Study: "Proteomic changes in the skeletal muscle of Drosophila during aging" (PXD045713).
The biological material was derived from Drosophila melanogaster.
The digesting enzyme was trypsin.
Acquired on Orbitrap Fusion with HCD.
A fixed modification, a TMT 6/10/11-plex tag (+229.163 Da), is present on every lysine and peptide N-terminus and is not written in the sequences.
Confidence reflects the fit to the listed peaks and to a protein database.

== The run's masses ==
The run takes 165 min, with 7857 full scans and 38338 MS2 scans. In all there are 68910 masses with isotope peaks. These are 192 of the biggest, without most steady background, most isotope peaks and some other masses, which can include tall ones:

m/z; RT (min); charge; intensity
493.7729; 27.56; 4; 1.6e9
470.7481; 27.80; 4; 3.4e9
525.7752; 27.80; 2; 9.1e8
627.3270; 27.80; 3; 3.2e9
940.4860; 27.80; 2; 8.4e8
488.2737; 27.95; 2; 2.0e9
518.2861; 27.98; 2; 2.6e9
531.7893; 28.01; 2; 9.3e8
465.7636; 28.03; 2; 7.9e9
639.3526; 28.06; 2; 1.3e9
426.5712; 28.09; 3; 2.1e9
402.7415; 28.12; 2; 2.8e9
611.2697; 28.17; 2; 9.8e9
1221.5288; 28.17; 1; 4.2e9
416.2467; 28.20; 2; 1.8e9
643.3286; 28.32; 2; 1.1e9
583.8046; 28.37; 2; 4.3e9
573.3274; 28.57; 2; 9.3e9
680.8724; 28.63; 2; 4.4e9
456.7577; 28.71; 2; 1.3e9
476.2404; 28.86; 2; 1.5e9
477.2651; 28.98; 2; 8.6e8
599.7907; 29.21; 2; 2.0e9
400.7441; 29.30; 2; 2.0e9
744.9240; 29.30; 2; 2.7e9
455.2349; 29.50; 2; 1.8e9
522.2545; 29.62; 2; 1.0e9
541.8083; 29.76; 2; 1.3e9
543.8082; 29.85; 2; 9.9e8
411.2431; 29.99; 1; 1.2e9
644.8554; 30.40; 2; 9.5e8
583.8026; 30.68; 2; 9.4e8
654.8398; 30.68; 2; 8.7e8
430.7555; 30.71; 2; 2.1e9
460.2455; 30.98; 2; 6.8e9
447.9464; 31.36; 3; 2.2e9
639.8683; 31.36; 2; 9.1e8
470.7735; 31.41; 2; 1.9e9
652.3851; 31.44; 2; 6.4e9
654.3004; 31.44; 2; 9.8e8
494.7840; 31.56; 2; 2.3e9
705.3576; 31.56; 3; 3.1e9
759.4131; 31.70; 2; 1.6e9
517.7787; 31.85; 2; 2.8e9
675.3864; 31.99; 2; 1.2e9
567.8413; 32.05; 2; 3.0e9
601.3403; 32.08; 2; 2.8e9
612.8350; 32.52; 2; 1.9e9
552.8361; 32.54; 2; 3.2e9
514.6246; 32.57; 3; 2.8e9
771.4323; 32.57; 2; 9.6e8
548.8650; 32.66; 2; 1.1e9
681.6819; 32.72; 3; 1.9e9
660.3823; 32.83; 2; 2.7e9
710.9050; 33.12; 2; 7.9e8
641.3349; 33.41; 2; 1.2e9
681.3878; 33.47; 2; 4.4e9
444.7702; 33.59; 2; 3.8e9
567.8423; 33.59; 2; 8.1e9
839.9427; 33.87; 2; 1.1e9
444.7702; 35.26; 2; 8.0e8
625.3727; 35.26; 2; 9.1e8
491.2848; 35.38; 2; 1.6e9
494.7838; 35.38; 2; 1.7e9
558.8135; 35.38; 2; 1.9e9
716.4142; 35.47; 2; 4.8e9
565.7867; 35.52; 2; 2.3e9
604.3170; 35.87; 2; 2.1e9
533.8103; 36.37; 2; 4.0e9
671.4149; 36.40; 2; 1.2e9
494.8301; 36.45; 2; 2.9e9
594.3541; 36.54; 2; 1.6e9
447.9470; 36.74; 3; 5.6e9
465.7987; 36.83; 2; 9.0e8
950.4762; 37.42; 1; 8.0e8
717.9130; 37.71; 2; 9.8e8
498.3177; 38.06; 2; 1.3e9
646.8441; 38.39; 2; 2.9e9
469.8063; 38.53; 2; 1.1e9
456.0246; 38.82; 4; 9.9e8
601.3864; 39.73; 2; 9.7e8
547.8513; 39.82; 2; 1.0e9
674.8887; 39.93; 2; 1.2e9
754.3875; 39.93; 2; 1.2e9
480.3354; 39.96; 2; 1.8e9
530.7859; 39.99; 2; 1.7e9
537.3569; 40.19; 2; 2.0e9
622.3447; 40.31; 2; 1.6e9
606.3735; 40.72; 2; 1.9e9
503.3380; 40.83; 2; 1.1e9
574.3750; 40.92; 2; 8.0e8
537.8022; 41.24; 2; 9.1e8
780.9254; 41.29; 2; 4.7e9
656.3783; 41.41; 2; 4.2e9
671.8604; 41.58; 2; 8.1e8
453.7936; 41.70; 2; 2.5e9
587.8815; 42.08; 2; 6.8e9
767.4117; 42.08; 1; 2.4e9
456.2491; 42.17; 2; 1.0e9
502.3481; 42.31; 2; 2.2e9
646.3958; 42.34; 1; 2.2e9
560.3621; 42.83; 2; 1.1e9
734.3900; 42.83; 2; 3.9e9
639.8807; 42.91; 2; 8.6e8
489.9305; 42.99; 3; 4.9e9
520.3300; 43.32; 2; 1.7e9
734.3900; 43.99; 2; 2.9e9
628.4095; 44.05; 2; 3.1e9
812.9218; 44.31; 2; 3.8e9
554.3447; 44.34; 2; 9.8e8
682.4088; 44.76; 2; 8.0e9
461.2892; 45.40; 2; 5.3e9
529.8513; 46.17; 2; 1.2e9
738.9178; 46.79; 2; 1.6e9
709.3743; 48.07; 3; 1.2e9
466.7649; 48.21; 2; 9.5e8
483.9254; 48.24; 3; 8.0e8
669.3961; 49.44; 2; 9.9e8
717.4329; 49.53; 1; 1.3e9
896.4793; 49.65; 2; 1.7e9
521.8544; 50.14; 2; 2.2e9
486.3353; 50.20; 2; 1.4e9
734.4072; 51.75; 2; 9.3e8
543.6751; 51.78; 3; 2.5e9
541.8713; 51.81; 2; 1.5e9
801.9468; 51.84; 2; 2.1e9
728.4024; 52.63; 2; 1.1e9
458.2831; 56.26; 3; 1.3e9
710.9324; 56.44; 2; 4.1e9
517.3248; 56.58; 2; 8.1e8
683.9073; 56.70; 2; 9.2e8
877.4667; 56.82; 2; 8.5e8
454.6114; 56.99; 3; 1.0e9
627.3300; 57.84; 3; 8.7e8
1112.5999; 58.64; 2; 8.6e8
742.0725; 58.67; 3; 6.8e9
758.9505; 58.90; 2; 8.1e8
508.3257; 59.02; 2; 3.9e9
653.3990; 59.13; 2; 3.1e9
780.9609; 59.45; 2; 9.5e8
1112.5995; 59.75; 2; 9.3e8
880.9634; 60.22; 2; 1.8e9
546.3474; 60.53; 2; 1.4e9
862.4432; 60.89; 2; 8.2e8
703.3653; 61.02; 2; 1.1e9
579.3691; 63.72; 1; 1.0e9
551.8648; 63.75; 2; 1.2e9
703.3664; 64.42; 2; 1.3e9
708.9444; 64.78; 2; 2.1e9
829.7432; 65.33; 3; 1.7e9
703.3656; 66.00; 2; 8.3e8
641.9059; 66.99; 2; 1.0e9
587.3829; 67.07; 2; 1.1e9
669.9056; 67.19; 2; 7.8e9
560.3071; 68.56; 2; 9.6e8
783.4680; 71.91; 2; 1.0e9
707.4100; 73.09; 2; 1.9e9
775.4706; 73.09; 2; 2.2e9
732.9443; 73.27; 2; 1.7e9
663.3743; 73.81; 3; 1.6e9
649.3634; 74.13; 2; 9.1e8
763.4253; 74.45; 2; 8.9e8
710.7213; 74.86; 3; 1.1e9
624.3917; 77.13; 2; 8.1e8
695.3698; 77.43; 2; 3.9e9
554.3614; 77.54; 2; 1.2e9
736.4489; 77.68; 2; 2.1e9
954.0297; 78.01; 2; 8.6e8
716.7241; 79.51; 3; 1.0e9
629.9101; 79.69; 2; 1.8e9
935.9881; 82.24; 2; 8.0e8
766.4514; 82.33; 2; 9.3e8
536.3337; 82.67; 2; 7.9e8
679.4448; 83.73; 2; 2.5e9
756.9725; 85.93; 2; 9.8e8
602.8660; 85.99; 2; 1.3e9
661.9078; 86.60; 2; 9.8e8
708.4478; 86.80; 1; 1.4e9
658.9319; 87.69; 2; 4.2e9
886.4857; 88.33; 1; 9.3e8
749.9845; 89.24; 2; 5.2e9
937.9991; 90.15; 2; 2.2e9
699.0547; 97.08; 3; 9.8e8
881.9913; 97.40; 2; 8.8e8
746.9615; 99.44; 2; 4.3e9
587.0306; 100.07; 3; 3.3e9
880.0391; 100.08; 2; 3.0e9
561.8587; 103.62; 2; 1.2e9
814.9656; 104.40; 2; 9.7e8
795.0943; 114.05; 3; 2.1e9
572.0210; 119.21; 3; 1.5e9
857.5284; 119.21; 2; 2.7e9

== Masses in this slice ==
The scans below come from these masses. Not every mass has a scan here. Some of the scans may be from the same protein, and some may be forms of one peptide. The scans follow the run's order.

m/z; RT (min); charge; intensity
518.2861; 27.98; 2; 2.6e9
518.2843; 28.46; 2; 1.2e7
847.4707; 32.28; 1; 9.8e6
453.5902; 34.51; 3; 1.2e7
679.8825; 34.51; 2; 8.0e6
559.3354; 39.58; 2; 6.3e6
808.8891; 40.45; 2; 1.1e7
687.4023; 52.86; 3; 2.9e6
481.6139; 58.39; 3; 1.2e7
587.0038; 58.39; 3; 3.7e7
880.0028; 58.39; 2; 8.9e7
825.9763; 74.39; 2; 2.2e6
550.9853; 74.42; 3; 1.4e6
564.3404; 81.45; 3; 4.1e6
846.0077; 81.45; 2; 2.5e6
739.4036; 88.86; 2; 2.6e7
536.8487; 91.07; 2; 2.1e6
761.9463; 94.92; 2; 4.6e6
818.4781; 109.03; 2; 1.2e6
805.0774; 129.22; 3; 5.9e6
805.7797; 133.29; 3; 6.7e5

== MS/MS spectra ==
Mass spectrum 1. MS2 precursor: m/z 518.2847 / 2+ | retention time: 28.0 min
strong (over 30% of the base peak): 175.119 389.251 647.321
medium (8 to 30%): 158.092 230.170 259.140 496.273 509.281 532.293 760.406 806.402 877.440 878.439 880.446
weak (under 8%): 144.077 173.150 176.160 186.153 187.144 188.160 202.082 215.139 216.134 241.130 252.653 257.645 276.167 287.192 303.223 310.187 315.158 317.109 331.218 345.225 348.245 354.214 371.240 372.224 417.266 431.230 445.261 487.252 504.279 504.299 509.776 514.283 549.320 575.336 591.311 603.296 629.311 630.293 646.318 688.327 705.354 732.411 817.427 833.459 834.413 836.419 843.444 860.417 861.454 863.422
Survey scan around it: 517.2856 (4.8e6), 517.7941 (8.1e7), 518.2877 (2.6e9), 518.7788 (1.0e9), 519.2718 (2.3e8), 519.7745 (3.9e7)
Rank 1: TNSDLTR (high, 99%)
Labelled peaks: y1-NH3 at 158.09, y1 at 175.12, internal-LT-CO at 187.14, internal-NS at 202.08, internal-LT at 215.14, cleaved tag at 230.17, y2-NH3 at 259.14, y2 at 276.17, a1 at 303.22, internal-NSD at 317.11, b1 at 331.22, y3-H2O at 371.24, y3-NH3 at 372.22, y3 at 389.25, a2 at 417.27, b2 at 445.26, y4-NH3 at 487.25, y4 at 504.28, a3 at 504.30, p-H2O^2 at 509.28, p-NH3^2 at 509.78, b3-H2O at 514.28, b3 at 532.29, y5 at 591.31, b4-H2O at 629.31, b4-NH3 at 630.29, b4 at 647.32, y6-NH3 at 688.33, y6 at 705.35, a5 at 732.41, b5 at 760.41, a6 at 833.46, b6-H2O at 843.44, b6 at 861.45

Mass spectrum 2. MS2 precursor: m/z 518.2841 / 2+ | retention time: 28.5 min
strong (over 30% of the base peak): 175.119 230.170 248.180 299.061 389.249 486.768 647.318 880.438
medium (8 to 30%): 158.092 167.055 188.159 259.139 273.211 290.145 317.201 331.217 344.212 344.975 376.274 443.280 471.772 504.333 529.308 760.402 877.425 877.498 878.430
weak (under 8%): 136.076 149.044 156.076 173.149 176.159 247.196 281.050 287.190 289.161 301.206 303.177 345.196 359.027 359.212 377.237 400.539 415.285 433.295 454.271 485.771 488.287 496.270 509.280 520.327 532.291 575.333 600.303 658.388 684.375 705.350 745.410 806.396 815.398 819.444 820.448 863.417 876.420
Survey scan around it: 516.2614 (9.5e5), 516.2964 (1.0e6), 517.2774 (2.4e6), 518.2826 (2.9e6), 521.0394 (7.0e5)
Same precursor as scan 1. Recurring here: scan 1's b1, b3, b4, b5, y1, y3 and y6.
Rank 1: TNSDLTR (fairly high, 95%)
Labelled peaks: y1-NH3 at 158.09, y1 at 175.12, cleaved tag at 230.17, y2-NH3 at 259.14, b1 at 331.22, y3 at 389.25, p-H2O^2 at 509.28, b3 at 532.29, b4 at 647.32, y6 at 705.35, b5 at 760.40

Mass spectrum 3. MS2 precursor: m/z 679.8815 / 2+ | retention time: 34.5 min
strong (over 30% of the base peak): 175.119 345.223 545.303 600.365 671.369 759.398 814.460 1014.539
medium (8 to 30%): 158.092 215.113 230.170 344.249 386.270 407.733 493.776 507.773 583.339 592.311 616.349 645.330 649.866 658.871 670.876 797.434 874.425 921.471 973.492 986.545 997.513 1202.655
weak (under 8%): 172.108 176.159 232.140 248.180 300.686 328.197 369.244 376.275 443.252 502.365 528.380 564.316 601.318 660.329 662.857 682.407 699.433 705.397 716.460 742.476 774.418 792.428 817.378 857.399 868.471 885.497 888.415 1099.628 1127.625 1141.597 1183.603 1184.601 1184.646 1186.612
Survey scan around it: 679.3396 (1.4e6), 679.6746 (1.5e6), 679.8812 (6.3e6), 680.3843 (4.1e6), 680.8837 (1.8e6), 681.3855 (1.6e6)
Rank 1: RVDVDAEIGR (high, 99%)
Labelled peaks: y1-NH3 at 158.09, y1 at 175.12, y2-NH3 at 215.11, cleaved tag at 230.17, y2 at 232.14, y3-NH3 at 328.20, y3 at 345.22, b1 at 386.27, b5^2 at 407.73, b6^2 at 443.25, b7^2 at 507.77, y5 at 545.30, b8^2 at 564.32, b3-NH3 at 583.34, b3 at 600.37, y6 at 660.33, p-H2O^2 at 670.88, p-NH3^2 at 671.37, b4-NH3 at 682.41, b4 at 699.43, y7 at 759.40, b5-NH3 at 797.43, b5 at 814.46, y8-NH3 at 857.40, b6-NH3 at 868.47, y8 at 874.43, b6 at 885.50, y9 at 973.49, a7 at 986.55, b7-NH3 at 997.51, b7 at 1014.54, a8 at 1099.63, b8 at 1127.63, b9 at 1184.65

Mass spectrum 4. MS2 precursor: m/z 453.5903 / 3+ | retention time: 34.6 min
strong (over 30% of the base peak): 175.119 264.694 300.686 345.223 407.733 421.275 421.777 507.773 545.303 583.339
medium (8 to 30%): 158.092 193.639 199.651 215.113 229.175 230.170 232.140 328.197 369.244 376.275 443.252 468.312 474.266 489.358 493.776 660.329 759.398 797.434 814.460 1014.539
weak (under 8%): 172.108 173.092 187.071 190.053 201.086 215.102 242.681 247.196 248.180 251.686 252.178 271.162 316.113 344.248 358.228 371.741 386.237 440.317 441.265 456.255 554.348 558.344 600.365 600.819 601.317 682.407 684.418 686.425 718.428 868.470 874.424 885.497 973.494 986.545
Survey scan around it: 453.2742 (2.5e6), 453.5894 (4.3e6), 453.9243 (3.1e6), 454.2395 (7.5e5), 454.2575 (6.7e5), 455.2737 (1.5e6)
Same neutral mass as scan 3, at another charge and at about the same time. The peaks in common include scan 3's y1, y2, y3, y5, y6, y7, y8 and y9.
Rank 1: RVDVDAEIGR (high, 99%)
Labelled peaks: y1-NH3 at 158.09, internal-AE-CO at 173.09, y1 at 175.12, internal-DA at 187.07, b1^2 at 193.64, internal-AE at 201.09, internal-VD at 215.10, y2-NH3 at 215.11, cleaved tag at 230.17, y2 at 232.14, b3^2 at 300.69, internal-DAE at 316.11, y3-NH3 at 328.20, y3 at 345.22, b5^2 at 407.73, b6^2 at 443.25, y4-H2O at 456.26, b2-NH3 at 468.31, y4 at 474.27, b7^2 at 507.77, y5 at 545.30, b3-NH3 at 583.34, b3 at 600.37, y6 at 660.33, b4-NH3 at 682.41, y7 at 759.40, b5-NH3 at 797.43, b5 at 814.46, b6-NH3 at 868.47, y8 at 874.42, b6 at 885.50, y9 at 973.49, a7 at 986.55, b7 at 1014.54

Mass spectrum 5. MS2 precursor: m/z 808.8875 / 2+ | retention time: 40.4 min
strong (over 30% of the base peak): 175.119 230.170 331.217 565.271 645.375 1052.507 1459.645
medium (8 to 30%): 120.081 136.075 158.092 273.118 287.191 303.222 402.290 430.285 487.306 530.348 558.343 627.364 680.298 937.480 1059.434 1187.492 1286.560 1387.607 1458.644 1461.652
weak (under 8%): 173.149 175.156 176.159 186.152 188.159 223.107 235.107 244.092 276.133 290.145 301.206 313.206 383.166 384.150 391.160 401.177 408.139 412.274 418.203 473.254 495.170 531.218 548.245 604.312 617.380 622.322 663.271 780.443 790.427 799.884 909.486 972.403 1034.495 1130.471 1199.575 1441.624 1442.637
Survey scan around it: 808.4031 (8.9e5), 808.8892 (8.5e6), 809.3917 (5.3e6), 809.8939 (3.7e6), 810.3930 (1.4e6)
Rank 1: TVGASYEDFQDR (high, 99%)
Labelled peaks: imm(F) at 120.08, imm(Y) at 136.08, y1-NH3 at 158.09, y1 at 175.12, cleaved tag at 230.17, internal-QD at 244.09, y2-NH3 at 273.12, internal-FQ at 276.13, y2 at 290.15, a1 at 303.22, b1 at 331.22, internal-DFQ at 391.16, y3-NH3 at 401.18, a2 at 402.29, internal-YED at 408.14, b2-H2O at 412.27, y3 at 418.20, b2 at 430.29, b3 at 487.31, internal-SYED at 495.17, a4 at 530.35, y4-NH3 at 548.25, b4 at 558.34, y4 at 565.27, a5 at 617.38, b5-H2O at 627.36, b5 at 645.38, y5-NH3 at 663.27, y5 at 680.30, b6-H2O at 790.43, p-H2O^2 at 799.88, a7 at 909.49, b7 at 937.48, y7 at 972.40, b8-H2O at 1034.50, b8 at 1052.51, y8 at 1059.43, y9 at 1130.47, y10 at 1187.49, b9 at 1199.58, y11 at 1286.56

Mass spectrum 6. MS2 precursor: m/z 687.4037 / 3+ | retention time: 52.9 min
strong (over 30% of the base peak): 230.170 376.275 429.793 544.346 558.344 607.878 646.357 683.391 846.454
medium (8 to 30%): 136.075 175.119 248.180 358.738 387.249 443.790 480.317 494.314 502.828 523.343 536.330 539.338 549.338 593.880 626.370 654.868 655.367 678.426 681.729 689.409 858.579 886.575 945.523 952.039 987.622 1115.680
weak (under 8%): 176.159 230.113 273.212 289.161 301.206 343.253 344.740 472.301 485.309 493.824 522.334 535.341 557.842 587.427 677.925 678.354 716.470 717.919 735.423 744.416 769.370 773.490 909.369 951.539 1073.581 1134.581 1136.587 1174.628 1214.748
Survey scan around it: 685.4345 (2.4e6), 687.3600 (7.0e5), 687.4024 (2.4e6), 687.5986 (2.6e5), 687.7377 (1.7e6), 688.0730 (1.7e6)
Rank 1: KEGITQVYGSYK (high, 99%)
Labelled peaks: imm(Y) at 136.08, internal-TQ at 230.11, cleaved tag at 230.17, b2^2 at 358.74, y1 at 376.28, b3^2 at 387.25, b4^2 at 443.79, b5-H2O^2 at 485.31, b5^2 at 494.31, y2 at 539.34, b6-H2O^2 at 549.34, b6^2 at 558.34, b1 at 587.43, b7^2 at 607.88, y3 at 626.37, p-NH3^3 at 681.73, y4 at 683.39, b8^2 at 689.41, b2 at 716.47, b9^2 at 717.92, b3 at 773.49, y5 at 846.45, a4 at 858.58, b4 at 886.58, y6 at 945.52, b5 at 987.62, y7 at 1073.58, b6 at 1115.68, y8 at 1174.63, b7 at 1214.75

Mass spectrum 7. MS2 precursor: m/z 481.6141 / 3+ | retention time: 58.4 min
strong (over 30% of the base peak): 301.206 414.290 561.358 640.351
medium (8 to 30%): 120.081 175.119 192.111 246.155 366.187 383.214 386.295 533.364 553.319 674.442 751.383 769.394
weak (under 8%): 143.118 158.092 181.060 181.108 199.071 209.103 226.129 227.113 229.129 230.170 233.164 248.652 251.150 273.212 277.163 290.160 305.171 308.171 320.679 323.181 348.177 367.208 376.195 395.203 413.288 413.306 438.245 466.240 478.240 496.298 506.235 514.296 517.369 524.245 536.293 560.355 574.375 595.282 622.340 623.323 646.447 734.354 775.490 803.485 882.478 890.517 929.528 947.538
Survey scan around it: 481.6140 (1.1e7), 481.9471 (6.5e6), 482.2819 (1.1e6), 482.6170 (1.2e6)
Rank 1: AIFIESGIHAR (high, 99%)
Labelled peaks: imm(F) at 120.08, y1-NH3 at 158.09, y1 at 175.12, internal-HA-CO at 181.11, y3^2 at 192.11, internal-HA at 209.10, y2-NH3 at 229.13, cleaved tag at 230.17, y2 at 246.16, y4^2 at 248.65, internal-IH at 251.15, a1 at 273.21, y5^2 at 277.16, b1 at 301.21, internal-GIH at 308.17, y6^2 at 320.68, y3-NH3 at 366.19, y7-H2O^2 at 376.20, y3 at 383.21, a2 at 386.30, internal-SGIH at 395.20, b2 at 414.29, y4 at 496.30, a3 at 533.36, y5-NH3 at 536.29, y5 at 553.32, b3 at 561.36, y6-H2O at 622.34, y6-NH3 at 623.32, y6 at 640.35, a4 at 646.45, b4 at 674.44, y7-H2O at 751.38, y7 at 769.39, a5 at 775.49, b5 at 803.49, y8 at 882.48, b6 at 890.52, b7-H2O at 929.53, b7 at 947.54

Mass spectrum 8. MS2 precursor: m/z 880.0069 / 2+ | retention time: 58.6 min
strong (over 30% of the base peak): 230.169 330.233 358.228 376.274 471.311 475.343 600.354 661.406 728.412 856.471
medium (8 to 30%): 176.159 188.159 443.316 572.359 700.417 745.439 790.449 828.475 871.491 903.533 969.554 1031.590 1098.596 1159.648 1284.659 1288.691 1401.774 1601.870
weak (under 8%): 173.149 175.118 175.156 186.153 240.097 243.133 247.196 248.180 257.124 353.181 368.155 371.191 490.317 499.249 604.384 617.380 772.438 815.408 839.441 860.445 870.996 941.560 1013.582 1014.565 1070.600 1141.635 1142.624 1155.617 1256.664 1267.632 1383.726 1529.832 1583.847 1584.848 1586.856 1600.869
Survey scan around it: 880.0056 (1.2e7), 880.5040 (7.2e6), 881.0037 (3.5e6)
Rank 1: QLEQQLEGEVK (fairly high, 90%)
Labelled peaks: cleaved tag at 230.17, internal-LE at 243.13, internal-QQ at 257.12, a1 at 330.23, internal-LEQ-H2O at 353.18, b1 at 358.23, internal-LEQ at 371.19, y1 at 376.27, a2 at 443.32, b2 at 471.31, y2 at 475.34, internal-LEQQ at 499.25, a3 at 572.36, b3 at 600.35, y3 at 604.38, y4 at 661.41, a4 at 700.42, b4 at 728.41, y5-H2O at 772.44, y5 at 790.45, a5 at 828.48, b5-NH3 at 839.44, b5 at 856.47, p-H2O^2 at 871.00, p-NH3^2 at 871.49, y6 at 903.53, a6 at 941.56, b6 at 969.55, y7-H2O at 1013.58, y7-NH3 at 1014.57, y7 at 1031.59, a7 at 1070.60, b7 at 1098.60, y8-H2O at 1141.64, y8-NH3 at 1142.62, b8 at 1155.62, y8 at 1159.65, a9 at 1256.66, b9-NH3 at 1267.63, b9 at 1284.66, y9 at 1288.69, b10 at 1383.73, y10 at 1401.77

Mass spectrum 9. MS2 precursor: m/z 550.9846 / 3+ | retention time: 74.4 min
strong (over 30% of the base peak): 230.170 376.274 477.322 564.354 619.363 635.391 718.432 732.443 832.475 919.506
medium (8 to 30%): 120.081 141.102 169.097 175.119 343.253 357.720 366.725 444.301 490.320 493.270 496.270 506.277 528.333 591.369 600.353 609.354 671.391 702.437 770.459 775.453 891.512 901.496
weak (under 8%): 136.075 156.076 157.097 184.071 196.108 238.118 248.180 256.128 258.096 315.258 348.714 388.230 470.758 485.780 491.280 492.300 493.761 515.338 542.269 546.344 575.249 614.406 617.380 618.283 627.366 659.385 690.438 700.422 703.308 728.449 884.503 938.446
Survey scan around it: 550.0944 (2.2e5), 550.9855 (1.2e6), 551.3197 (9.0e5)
Rank 1: LFEVGGSPASTK (high, 99%)
Labelled peaks: imm(F) at 120.08, internal-PA-CO at 141.10, internal-VG at 157.10, internal-PA at 169.10, cleaved tag at 230.17, internal-SPA-H2O at 238.12, internal-SPA at 256.13, a1 at 315.26, b1 at 343.25, y5-H2O^2 at 357.72, y5^2 at 366.73, y1 at 376.27, y2 at 477.32, b2 at 490.32, y3-H2O at 546.34, y3 at 564.35, a3 at 591.37, y4-H2O at 617.38, b3 at 619.36, y4 at 635.39, a4 at 690.44, b4-H2O at 700.42, b4 at 718.43, y5 at 732.44, b5 at 775.45, b6 at 832.48, a7 at 891.51, b7-H2O at 901.50, b7 at 919.51

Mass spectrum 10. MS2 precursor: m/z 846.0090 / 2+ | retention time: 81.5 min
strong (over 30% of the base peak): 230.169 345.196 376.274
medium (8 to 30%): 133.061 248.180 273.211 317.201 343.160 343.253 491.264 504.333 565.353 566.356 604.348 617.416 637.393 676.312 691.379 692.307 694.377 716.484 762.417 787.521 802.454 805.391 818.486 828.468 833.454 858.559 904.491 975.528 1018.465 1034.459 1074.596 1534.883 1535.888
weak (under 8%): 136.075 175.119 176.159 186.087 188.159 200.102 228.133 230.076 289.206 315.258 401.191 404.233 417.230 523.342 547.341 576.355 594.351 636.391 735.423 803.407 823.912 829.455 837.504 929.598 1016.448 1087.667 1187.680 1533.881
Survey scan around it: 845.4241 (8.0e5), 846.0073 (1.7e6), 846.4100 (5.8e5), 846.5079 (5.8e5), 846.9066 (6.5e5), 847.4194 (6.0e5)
Rank 1: SSSLSAAAAVLQK (high, 99%)
Labelled peaks: cleaved tag at 230.17, a1 at 289.21, b1 at 317.20, y1 at 376.27, b2 at 404.23, b3 at 491.26, y2 at 504.33, a4 at 576.36, b4 at 604.35, y3 at 617.42, b5 at 691.38, y4 at 716.48, b6 at 762.42, y5 at 787.52, b7 at 833.45, y6 at 858.56, b8 at 904.49, y7 at 929.60, b9 at 975.53, b10 at 1074.60, y9 at 1087.67, b11 at 1187.68

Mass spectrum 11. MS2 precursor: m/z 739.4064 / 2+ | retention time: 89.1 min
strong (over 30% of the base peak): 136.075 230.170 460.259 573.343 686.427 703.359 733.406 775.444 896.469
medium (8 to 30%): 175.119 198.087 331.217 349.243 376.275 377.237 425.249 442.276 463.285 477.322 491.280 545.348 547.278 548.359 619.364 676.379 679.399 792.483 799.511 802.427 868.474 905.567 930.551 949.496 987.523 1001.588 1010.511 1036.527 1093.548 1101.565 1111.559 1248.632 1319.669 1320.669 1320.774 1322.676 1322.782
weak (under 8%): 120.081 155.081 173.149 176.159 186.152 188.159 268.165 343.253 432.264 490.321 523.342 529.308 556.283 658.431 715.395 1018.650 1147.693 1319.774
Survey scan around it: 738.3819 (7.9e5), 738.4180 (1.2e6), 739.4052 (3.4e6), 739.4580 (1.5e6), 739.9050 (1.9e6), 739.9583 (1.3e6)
Rank 1: FNPDVFSPGIR (fairly high, 90%)
Labelled peaks: imm(F) at 120.08, y1 at 175.12, cleaved tag at 230.17, internal-PGI at 268.17, a1 at 349.24, b1 at 377.24, y4-NH3 at 425.25, y4 at 442.28, a2 at 463.29, b2 at 491.28, y5 at 529.31, y6 at 676.38, b4 at 703.36, y7 at 775.44, b5 at 802.43, b6 at 949.50, y9 at 987.52, b7 at 1036.53, y10 at 1101.57
Apparently also in the isolation window: TEIIIMATK, charge 2, m/z 739.45; its peaks: y1 at 376.28, b2 at 460.26, y2 at 477.32, y3 at 548.36, b3 at 573.34, y4 at 679.40, b4 at 686.43, y5 at 792.48, b5 at 799.51, y6 at 905.57, b6 at 930.55, b7 at 1001.59, y7 at 1018.65, y8 at 1147.69

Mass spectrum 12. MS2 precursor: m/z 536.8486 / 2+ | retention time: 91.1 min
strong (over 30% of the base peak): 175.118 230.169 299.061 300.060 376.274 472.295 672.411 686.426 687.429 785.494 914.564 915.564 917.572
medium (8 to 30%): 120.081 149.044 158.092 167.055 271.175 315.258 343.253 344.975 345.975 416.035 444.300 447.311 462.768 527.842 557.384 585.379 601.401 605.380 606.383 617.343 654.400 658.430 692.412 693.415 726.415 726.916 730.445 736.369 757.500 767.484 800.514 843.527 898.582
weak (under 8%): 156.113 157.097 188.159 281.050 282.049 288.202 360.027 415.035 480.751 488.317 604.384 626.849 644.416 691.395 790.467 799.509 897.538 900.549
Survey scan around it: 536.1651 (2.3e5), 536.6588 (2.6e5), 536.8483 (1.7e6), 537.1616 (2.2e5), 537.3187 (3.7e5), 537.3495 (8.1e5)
Rank 1: LELSILR (medium, 80%); LELSLIR (very low, 20%)
Labelled peaks for the leading candidate: y1-NH3 at 158.09, y1 at 175.12, cleaved tag at 230.17, y2-NH3 at 271.18, y2 at 288.20, a1 at 315.26, b1 at 343.25, a2 at 444.30, b2 at 472.30, y4 at 488.32, p-H2O^2 at 527.84, a3 at 557.38, b3 at 585.38, y5 at 601.40, a4 at 644.42, b4-H2O at 654.40, b4 at 672.41, y6 at 730.45, a5 at 757.50, b5-H2O at 767.48, b5 at 785.49, b6 at 898.58

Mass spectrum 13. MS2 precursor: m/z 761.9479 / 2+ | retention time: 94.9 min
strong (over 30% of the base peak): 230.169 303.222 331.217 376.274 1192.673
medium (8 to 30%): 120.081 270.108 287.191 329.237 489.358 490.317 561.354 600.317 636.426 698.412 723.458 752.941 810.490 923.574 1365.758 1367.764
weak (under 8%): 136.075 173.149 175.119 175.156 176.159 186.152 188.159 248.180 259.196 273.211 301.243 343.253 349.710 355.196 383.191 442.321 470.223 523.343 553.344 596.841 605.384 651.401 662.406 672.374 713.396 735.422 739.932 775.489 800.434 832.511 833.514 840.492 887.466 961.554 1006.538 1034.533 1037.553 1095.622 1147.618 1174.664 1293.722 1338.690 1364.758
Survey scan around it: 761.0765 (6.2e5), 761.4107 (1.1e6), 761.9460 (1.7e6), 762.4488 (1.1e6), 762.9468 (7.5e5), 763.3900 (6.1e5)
Rank 1: TPGDLSSFLK (high, 99%)
Labelled peaks: imm(F) at 120.08, cleaved tag at 230.17, internal-PGD at 270.11, a1 at 303.22, b1 at 331.22, y1 at 376.27, internal-PGDL at 383.19, internal-PGDLS at 470.22, y2 at 489.36, y9^2 at 596.84, b4 at 600.32, y3 at 636.43, b5 at 713.40, y4 at 723.46, p-H2O^2 at 752.94, b6 at 800.43, y5 at 810.49, b7 at 887.47, y6 at 923.57, a8 at 1006.54, b8 at 1034.53, y8 at 1095.62, b9 at 1147.62, y9-H2O at 1174.66, y9 at 1192.67
Apparently also in the isolation window: VIYGLGEFNDM(ox)VHANK, charge 3, m/z 761.07; its peaks: b2 at 442.32, y2 at 490.32, y3 at 561.35, b3 at 605.38, b4 at 662.41, y4 at 698.41, b5 at 775.49, b6 at 832.51, b7 at 961.55

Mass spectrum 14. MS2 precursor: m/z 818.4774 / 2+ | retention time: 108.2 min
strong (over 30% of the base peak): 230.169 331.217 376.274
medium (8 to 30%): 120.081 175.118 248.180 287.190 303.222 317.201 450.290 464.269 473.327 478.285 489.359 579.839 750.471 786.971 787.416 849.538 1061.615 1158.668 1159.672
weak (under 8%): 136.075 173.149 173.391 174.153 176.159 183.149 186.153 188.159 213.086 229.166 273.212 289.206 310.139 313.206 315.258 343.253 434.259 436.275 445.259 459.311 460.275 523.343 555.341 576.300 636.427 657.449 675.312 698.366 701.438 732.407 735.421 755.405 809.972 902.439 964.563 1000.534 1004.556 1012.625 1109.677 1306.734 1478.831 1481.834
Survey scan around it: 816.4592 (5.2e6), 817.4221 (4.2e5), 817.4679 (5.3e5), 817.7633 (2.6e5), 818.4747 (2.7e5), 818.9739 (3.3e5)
Rank 1: TFPPDVNFLK (high, 99%)
Labelled peaks: imm(F) at 120.08, internal-PD at 213.09, cleaved tag at 230.17, a1 at 303.22, internal-PPD at 310.14, b1 at 331.22, y1 at 376.27, a2 at 450.29, b2-H2O at 460.28, b2 at 478.29, y2 at 489.36, y8^2 at 579.84, y3 at 636.43, y4 at 750.47, b5 at 787.42, y5 at 849.54, y6 at 964.56, b7 at 1000.53, y7 at 1061.62, y8 at 1158.67, y8 isotope at 1159.67

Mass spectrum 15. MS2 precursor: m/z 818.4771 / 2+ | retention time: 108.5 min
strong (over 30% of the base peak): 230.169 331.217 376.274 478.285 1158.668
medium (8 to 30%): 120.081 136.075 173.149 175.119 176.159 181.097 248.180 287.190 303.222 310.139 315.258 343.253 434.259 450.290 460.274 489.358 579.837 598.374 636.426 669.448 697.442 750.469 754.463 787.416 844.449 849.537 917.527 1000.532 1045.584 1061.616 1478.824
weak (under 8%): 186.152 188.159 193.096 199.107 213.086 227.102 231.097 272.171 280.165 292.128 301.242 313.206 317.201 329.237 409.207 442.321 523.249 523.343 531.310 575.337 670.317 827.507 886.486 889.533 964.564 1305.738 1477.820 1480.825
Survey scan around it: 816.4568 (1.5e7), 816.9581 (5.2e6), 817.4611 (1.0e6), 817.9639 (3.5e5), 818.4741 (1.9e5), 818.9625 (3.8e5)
The same precursor as scan 14 and at about the same time. Shared peaks include that scan's y2, y3, y4, y5, y6, y7, y8 and y8^2.
Rank 1: TFPPDVNFLK (high, 99%)
Labelled peaks: imm(F) at 120.08, internal-PD at 213.09, cleaved tag at 230.17, a1 at 303.22, internal-PPD at 310.14, b1 at 331.22, y1 at 376.27, internal-PPDV at 409.21, a2 at 450.29, b2-H2O at 460.27, b2 at 478.29, y2 at 489.36, internal-PPDVN at 523.25, y7^2 at 531.31, b3 at 575.34, y8^2 at 579.84, y3 at 636.43, internal-PPDVNF at 670.32, y4 at 750.47, b5 at 787.42, y5 at 849.54, b6 at 886.49, y6 at 964.56, b7 at 1000.53, y7 at 1061.62, y8 at 1158.67, y9 at 1305.74

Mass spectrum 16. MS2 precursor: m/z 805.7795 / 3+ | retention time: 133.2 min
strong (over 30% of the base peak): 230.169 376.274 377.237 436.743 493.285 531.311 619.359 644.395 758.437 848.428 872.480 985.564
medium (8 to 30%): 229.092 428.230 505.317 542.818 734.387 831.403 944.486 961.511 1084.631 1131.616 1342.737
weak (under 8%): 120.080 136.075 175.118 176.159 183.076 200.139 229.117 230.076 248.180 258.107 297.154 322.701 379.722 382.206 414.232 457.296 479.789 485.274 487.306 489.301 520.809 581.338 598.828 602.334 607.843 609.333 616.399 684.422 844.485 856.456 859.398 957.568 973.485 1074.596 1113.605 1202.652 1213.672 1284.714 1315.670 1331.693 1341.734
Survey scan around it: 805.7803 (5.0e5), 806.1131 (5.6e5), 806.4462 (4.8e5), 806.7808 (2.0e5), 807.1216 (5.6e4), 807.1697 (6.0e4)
Rank 1: FPGLNNLVEAGLLNDNEK (high, 99%)
Labelled peaks: imm(F) at 120.08, internal-NN at 229.09, internal-VE at 229.12, internal-ND at 230.08, cleaved tag at 230.17, internal-EAG at 258.11, y1 at 376.27, b1 at 377.24, internal-PGLN at 382.21, y2-H2O at 487.31, y2 at 505.32, b3 at 531.31, y3-NH3 at 602.33, internal-PGLNNL at 609.33, a4 at 616.40, y3 at 619.36, b4 at 644.40, y4 at 734.39, b5 at 758.44, y5-NH3 at 831.40, a6 at 844.49, y5 at 848.43, b6 at 872.48, y6-NH3 at 944.49, a7 at 957.57, y6 at 961.51, b7 at 985.56, y7 at 1074.60, b8 at 1084.63, y8-H2O at 1113.61, y8 at 1131.62, y9 at 1202.65, b9 at 1213.67, b10 at 1284.71, y10 at 1331.69, b11 at 1341.73, b11 isotope at 1342.74

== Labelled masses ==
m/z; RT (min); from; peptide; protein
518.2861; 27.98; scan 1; TNSDLTR; ND-75
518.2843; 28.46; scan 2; TNSDLTR; ND-75
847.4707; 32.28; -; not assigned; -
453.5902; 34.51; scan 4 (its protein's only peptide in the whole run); RVDVDAEIGR; Mmp1-RC (rests on one peptide)
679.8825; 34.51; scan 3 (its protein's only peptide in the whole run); RVDVDAEIGR; Mmp1-RC (rests on one peptide)
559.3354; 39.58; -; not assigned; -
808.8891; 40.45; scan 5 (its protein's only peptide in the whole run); TVGASYEDFQDR; Pcif1 (rests on one peptide)
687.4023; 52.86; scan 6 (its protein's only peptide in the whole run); KEGITQVYGSYK; Gp210 (rests on one peptide)
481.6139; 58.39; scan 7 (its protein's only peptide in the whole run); AIFIESGIHAR; Zinc carboxypeptidase A 1 (Q86P95) (rests on one peptide)
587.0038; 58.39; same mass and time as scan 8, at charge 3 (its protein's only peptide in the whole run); QLEQQLEGEVK; Mgtor (rests on one peptide)
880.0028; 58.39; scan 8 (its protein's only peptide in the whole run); QLEQQLEGEVK; Mgtor (rests on one peptide)
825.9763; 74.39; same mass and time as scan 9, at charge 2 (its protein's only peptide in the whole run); LFEVGGSPASTK; Pp2B-14D (rests on one peptide)
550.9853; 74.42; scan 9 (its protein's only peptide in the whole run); LFEVGGSPASTK; Pp2B-14D (rests on one peptide)
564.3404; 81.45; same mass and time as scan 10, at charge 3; SSSLSAAAAVLQK; Map60
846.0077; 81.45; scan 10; SSSLSAAAAVLQK; Map60
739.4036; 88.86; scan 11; FNPDVFSPGIR; clu
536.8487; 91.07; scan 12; LELSILR (I or L uncertain); Map60
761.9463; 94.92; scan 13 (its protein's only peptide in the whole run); TPGDLSSFLK; egl (rests on one peptide)
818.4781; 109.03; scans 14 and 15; TFPPDVNFLK; clu
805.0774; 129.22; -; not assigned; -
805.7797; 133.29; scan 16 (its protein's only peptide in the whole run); FPGLNNLVEAGLLNDNEK; Best1 (rests on one peptide)

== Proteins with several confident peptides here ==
- Scans 10 and 12: 2 peptides of CP60 (Map60, Q24147). These scans cover residues 181-193 and 422-428 of its 440 residues.
- Scans 11, 14 and 15: 2 peptides of Protein clueless (clu, A1ZAB5). These scans cover residues 658-667 and 820-830 of its 1448 residues.